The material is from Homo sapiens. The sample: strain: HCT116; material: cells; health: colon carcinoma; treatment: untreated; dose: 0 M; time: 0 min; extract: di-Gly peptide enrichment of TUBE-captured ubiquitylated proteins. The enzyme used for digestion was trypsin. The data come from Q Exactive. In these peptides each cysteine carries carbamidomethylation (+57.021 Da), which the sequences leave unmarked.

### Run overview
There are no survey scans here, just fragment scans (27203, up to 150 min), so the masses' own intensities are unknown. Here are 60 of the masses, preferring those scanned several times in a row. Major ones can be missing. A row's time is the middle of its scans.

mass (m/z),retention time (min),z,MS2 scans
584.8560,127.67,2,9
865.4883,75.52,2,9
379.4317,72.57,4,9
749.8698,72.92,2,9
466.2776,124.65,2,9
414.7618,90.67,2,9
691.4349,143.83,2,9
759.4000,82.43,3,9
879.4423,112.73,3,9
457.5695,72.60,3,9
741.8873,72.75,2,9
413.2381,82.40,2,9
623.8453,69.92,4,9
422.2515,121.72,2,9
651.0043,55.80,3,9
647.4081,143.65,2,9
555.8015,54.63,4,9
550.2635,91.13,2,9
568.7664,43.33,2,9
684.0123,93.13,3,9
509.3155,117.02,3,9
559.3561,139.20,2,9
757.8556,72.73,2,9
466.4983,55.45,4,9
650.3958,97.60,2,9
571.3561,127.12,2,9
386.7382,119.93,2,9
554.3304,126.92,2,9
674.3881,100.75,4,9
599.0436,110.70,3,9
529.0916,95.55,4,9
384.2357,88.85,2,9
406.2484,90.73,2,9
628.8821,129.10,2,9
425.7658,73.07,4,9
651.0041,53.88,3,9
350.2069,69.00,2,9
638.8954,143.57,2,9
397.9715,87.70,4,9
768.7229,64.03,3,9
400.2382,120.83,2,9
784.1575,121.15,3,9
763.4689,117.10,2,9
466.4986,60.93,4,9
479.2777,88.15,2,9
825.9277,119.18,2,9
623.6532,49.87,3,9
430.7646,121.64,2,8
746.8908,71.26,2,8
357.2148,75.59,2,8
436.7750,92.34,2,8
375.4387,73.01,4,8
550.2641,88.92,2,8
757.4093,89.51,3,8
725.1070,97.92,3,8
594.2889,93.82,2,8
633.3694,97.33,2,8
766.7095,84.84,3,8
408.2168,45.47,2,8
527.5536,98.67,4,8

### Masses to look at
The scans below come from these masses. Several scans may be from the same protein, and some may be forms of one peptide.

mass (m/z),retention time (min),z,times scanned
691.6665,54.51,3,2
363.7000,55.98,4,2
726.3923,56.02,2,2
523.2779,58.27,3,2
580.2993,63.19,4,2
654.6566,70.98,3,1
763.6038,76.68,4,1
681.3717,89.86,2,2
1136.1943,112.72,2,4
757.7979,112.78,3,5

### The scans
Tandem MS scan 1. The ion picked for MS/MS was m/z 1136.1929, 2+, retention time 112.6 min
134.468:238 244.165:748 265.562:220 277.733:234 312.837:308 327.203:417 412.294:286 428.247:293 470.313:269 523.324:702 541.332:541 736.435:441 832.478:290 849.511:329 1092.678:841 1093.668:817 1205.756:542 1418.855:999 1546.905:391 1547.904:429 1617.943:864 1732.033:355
Annotation:
y2 +PK	244.17
y10	1092.68
y11 +L	1205.76
y14 +GGV	1418.86
y15 +Q	1546.91
y16 +A	1617.94
b6	541.33
b6-H2O	523.32
internal LGGV	327.20
y15+i	1547.90
Suggested sequence: LLGGVTIAQGGVLPNIQAVLLPK, high, 90%
From: Histone H2A type 2-B (H2AC21, Q8IUE6) (or a close relative)

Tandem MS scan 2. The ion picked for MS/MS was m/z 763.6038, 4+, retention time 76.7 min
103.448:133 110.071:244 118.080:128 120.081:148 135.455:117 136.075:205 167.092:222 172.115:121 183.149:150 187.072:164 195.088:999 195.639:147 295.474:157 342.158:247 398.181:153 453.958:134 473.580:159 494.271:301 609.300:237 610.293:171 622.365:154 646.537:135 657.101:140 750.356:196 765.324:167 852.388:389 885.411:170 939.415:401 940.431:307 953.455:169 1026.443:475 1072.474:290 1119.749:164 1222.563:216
Annotation:
y4	494.27
y5 +D	609.30
y7^2 +GE	398.18
y8 +G	852.39
y9 +S	939.42
y10 +S	1026.44
b2 +GH	195.09
b3 +F	342.16
a2	167.09
internal GE	187.07
imm. H	110.07
imm. F	120.08
imm. Y	136.08
Suggested sequence: GHFGPINSVAFHPDGK[GG]SYSSGGEDGYVR, high, 90%
From: Eukaryotic translation initiation factor 3 subunit I (EIF3I, Q13347)

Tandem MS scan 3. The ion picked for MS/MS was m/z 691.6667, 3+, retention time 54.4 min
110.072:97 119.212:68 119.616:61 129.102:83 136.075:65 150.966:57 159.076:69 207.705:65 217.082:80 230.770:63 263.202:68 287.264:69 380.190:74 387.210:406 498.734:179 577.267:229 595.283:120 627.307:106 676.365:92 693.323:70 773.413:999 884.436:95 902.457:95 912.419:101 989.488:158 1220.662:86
Annotation:
y5	676.37
y6 +P	773.41
y6^2	387.21
y7 +E	902.46
y8 +S	989.49
b3 +ELH	380.19
b5 +NT	595.28
b8 +PYG	912.42
y1-H2O	129.10
b5-H2O	577.27
internal GT	159.08
internal SE	217.08
internal PSEK[GG]A	627.31
imm. H	110.07
imm. Y	136.08
Suggested sequence: ELHNTPYGTASEPSEK[GG]AK, high, 90%
From: BTB/POZ domain-containing protein KCTD5 (KCTD5, Q9NXV2)

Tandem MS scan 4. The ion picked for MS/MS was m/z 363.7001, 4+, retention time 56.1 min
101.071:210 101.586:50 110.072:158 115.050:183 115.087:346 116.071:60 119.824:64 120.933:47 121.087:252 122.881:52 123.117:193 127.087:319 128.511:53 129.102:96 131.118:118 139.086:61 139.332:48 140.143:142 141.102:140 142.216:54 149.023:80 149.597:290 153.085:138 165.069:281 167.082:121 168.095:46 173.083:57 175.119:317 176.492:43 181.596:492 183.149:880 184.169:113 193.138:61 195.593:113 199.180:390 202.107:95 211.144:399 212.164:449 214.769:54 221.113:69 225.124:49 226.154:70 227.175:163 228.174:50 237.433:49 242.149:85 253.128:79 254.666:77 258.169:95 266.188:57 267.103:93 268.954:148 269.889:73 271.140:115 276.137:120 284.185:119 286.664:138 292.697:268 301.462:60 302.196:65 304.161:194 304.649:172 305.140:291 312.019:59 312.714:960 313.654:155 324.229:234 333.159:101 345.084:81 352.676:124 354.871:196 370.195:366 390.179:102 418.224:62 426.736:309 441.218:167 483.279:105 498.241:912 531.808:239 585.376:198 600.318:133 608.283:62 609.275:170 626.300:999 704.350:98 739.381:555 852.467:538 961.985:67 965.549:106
Annotation:
y1 +R	175.12
y2 +E	304.16
y3 +H	441.22
y3^2	221.11
y4 +G	498.24
y5 +Q	626.30
y5^2	313.65
y6 +L	739.38
y6^2	370.20
y7 +L	852.47
y7^2	426.74
y8 +I	965.55
y8^2	483.28
y9^2 +P	531.81
y9^3	354.87
b2 +M[Oxidation]K[GG]	390.18
b2^2	195.59
b4 +PI	600.32
y5-H2O	608.28
y5-NH3	609.28
y5-H2O^2	304.65
y5-NH3^2	305.14
y7-NH3^2	418.22
internal PIL	324.23
imm. Q	101.07
imm. H	110.07
Suggested sequence: M[Oxidation]K[GG]PILLQGHER, very high, 99%
From: Eukaryotic translation initiation factor 3 subunit I (EIF3I, Q13347)

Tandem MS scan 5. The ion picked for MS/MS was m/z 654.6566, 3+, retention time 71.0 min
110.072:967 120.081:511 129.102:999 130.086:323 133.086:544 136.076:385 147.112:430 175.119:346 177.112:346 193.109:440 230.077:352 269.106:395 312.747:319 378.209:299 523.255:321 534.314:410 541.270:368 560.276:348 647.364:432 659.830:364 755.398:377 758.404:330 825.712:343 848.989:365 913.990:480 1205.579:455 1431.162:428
Annotation:
y1 +K	147.11
y4 +EHQ	541.27
y6 +TL	755.40
y6^2	378.21
y10	1205.58
y11^2 +L	659.83
b2 +DN	230.08
y1-H2O	129.10
y1-NH3	130.09
y4-H2O	523.26
imm. H	110.07
imm. F	120.08
Suggested sequence: DNTAK[GG]LFDSTTLEHQK, high, 90%
From: Eukaryotic translation initiation factor 3 subunit I (EIF3I, Q13347)

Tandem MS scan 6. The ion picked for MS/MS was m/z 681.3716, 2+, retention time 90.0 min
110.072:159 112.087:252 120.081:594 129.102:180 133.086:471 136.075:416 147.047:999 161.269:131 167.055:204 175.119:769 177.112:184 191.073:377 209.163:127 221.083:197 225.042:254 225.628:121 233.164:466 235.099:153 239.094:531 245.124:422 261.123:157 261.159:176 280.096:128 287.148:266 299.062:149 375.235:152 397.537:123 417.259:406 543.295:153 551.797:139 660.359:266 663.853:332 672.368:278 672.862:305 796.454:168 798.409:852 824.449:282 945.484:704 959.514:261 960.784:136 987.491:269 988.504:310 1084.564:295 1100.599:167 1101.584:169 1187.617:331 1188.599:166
Annotation:
y1 +R	175.12
y3 +LS	375.24
y6 +PYY	798.41
y7 +F	945.48
y8 +R	1101.58
b2 +LF	261.16
b3 +R	417.26
b6 +FPY	824.45
b7 +Y	987.49
b8 +L	1100.60
b9 +S	1187.62
y2-NH3	245.12
y8-NH3	1084.56
a2	233.16
a6	796.45
a7	959.51
parent-H2O^2	672.37
parent-NH3^2	672.86
internal PY	261.12
imm. R-NH3	112.09
imm. F	120.08
imm. Y	136.08
Suggested sequence: LFRFPYYLSR, very high, 99%
From: Zinc finger protein 579 (ZNF579, Q8NAF0)

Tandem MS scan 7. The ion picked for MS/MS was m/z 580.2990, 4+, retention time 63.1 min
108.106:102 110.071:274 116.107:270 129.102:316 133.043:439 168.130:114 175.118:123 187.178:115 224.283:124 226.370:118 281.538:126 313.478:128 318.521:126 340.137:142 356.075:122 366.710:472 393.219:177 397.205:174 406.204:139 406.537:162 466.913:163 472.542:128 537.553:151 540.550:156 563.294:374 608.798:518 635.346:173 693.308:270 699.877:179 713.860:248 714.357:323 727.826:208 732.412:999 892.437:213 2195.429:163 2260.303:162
Annotation:
y1 +R	175.12
y3 +AF	393.22
y4 +K[GG]	635.35
y5 +P	732.41
y5^2	366.71
y6 +C	892.44
b11^2	608.80
b11^3	406.20
b13^2 +PL	713.86
imm. H	110.07
imm. C(cam)	133.04
b11^3+i	406.54
b13^2+i	714.36
Suggested sequence: LSHSGLRPHACPLCPK[GG]AFR, high, 90%
From: Zinc finger protein 579 (ZNF579, Q8NAF0)

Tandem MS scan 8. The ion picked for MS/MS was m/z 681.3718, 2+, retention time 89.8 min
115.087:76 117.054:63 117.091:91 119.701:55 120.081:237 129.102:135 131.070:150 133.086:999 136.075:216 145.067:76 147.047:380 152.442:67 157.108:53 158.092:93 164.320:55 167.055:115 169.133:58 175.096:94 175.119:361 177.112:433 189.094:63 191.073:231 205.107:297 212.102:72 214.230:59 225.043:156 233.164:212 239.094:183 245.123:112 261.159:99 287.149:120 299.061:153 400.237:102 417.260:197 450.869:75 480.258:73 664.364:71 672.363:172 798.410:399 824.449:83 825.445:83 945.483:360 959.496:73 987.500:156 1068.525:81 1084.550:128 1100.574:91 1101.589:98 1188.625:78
Same precursor as scan 6 and at about the same time. The peaks in common include that scan's b3, b6, b7, b8, y1, y6, y7 and y8.
Annotation:
y1 +R	175.12
y6	798.41
y7 +F	945.48
y8 +R	1101.59
b2 +LF	261.16
b3 +R	417.26
b6 +FPY	824.45
b7 +Y	987.50
b8 +L	1100.57
y1-H2O	157.11
y1-NH3	158.09
y2-NH3	245.12
y8-NH3	1084.55
b3-NH3	400.24
a2	233.16
parent-H2O^2	672.36
imm. F	120.08
imm. Y	136.08
Suggested sequence: LFRFPYYLSR, very high, 99%
From: Zinc finger protein 579 (ZNF579, Q8NAF0)

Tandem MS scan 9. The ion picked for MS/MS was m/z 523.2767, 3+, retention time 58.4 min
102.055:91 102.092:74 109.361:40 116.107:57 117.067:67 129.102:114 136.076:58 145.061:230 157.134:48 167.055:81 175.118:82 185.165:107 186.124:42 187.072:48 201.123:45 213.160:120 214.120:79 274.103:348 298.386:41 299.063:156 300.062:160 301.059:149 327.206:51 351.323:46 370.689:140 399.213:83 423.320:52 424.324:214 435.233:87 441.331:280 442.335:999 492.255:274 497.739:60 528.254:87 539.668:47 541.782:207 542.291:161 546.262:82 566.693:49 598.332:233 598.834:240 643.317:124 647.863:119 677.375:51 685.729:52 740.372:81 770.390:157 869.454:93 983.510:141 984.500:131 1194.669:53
Annotation:
y1 +R	175.12
y3 +HS	399.21
y4 +E	528.25
y5 +K[GG]	770.39
y6 +V	869.45
y6^2	435.23
y7 +N	983.51
y7^2	492.26
y8^2 +V	541.78
y9^2 +L	598.33
y10^2 +V	647.86
b2 +SG	145.06
b3 +E	274.10
a2	117.07
imm. E	102.06
y9^2+i	598.83
Suggested sequence: SGEVLVNVK[GG]EHSR, very high, 99%
From: Eukaryotic translation initiation factor 3 subunit I (EIF3I, Q13347)

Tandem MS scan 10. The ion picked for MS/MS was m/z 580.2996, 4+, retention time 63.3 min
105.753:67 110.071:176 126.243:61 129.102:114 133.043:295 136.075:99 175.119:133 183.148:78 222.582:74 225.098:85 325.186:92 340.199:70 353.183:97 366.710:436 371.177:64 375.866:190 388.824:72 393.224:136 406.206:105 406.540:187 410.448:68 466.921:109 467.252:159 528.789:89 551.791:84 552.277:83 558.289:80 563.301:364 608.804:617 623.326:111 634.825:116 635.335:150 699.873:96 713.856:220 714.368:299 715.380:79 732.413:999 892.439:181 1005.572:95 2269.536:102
The same precursor as scan 7 and at about the same time. Shared peaks include scan 7's b11^2, b11^3, y1, y3, y5, y5^2 and y6.
Annotation:
y1 +R	175.12
y3 +AF	393.22
y5 +PK[GG]	732.41
y5^2	366.71
y6 +C	892.44
y8^2 +PL	551.79
b10^2	528.79
b11^2 +C	608.80
b11^3	406.21
y5-NH3	715.38
internal SH	225.10
internal PK[GG]	340.20
internal CPL	371.18
imm. H	110.07
imm. C(cam)	133.04
Suggested sequence: LSHSGLRPHACPLCPK[GG]AFR, high, 90%
From: Zinc finger protein 579 (ZNF579, Q8NAF0)

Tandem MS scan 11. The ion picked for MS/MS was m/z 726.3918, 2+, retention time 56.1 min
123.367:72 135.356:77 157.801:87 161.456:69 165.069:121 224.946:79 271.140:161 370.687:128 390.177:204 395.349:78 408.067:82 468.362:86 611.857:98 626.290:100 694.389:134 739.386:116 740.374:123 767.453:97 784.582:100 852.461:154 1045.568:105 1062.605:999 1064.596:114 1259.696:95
Same neutral mass as scan 4, in a different charge state and at about the same time. The peaks in common include that scan's b2, y5, y6 and y7.
Annotation:
y5	626.29
y6 +L	739.39
y7 +L	852.46
y9 +PI	1062.61
b2 +M[Oxidation]K[GG]	390.18
y9-NH3	1045.57
parent-CH4SO^2	694.39
Suggested sequence: M[Oxidation]K[GG]PILLQGHER, high, 90%
From: Eukaryotic translation initiation factor 3 subunit I (EIF3I, Q13347)

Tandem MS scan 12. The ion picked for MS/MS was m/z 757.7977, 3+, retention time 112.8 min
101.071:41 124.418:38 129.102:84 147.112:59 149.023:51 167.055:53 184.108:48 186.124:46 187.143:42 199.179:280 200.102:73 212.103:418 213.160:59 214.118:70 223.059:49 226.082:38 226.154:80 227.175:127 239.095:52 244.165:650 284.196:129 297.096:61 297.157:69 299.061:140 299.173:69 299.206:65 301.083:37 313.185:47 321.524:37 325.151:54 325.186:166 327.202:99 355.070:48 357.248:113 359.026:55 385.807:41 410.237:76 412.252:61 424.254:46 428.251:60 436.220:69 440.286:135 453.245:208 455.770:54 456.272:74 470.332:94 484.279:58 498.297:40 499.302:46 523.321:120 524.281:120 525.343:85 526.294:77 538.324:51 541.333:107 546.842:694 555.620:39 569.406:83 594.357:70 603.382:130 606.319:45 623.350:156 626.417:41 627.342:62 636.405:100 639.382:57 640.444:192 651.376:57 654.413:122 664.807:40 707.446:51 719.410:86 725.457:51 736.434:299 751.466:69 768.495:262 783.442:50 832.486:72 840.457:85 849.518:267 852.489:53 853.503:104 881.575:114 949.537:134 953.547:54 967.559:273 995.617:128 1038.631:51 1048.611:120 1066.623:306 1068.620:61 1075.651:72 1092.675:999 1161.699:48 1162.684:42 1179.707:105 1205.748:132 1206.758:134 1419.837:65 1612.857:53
The same neutral mass as scan 1, in a different charge state and at about the same time. Recurring here: that scan's b6, y2, y10 and y11.
Annotation:
y1 +K	147.11
y2 +P	244.17
y3 +L	357.25
y4 +L	470.33
y5 +V	569.41
y6 +A	640.44
y7 +Q	768.50
y8 +I	881.58
y9 +N	995.62
y10 +P	1092.68
y10^2	546.84
y11 +L	1205.75
y11^2	603.38
b2 +LL	227.18
b3 +G	284.20
b5 +GV	440.29
b6 +T	541.33
b7 +I	654.41
b8 +A	725.46
b9 +Q	853.50
b11 +GG	967.56
b12 +V	1066.62
b13 +L	1179.71
y1-H2O	129.10
y2-H2O	226.15
y7-NH3	751.47
y10-NH3	1075.65
y10-NH3^2	538.32
b6-H2O	523.32
b7-H2O	636.41
b8-H2O	707.45
b11-H2O	949.54
b12-H2O	1048.61
b13-H2O	1161.70
b13-NH3	1162.68
a2	199.18
a7	626.42
a12	1038.63
internal PN-CO	184.11
internal AQ	200.10
internal PN	212.10
internal VL	213.16
internal GGV	214.12
internal QAV	299.17
internal IAQ	313.19
internal LPN	325.19
internal LGGV	327.20
internal IQAV	412.25
internal VLPN	424.25
internal PNIQ	453.25
internal PNIQA	524.28
internal PNIQAV	623.35
imm. Q	101.07
y11+i	1206.76
Suggested sequence: LLGGVTIAQGGVLPNIQAVLLPK, very high, 99%
From: Histone H2A type 2-B (H2AC21, Q8IUE6) (or a close relative)

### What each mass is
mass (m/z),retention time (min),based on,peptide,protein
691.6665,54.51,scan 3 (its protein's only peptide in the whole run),ELHNTPYGTASEPSEK[GG]AK,KCTD5 (rests on one peptide)
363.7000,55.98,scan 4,M[Oxidation]K[GG]PILLQGHER,EIF3I
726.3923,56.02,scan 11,M[Oxidation]K[GG]PILLQGHER,EIF3I
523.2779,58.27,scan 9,SGEVLVNVK[GG]EHSR,EIF3I
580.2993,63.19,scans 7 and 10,LSHSGLRPHACPLCPK[GG]AFR,ZNF579
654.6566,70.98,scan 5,DNTAK[GG]LFDSTTLEHQK,EIF3I
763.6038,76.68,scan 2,GHFGPINSVAFHPDGK[GG]SYSSGGEDGYVR,EIF3I
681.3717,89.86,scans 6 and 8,LFRFPYYLSR,ZNF579
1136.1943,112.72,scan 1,LLGGVTIAQGGVLPNIQAVLLPK,H2AC21 (or a close relative)
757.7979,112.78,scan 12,LLGGVTIAQGGVLPNIQAVLLPK,H2AC21 (or a close relative)

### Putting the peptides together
- Scans 2, 4, 5, 9 and 11: 4 peptides of Eukaryotic translation initiation factor 3 subunit I (EIF3I, Q13347). These scans cover residues 1-11, 177-189, 209-224 and 283-310 of its 325 residues.
- Scans 6, 7, 8 and 10: 2 peptides of Zinc finger protein 579 (ZNF579, Q8NAF0). These scans cover residues 52-61 and 64-82 of its 562 residues.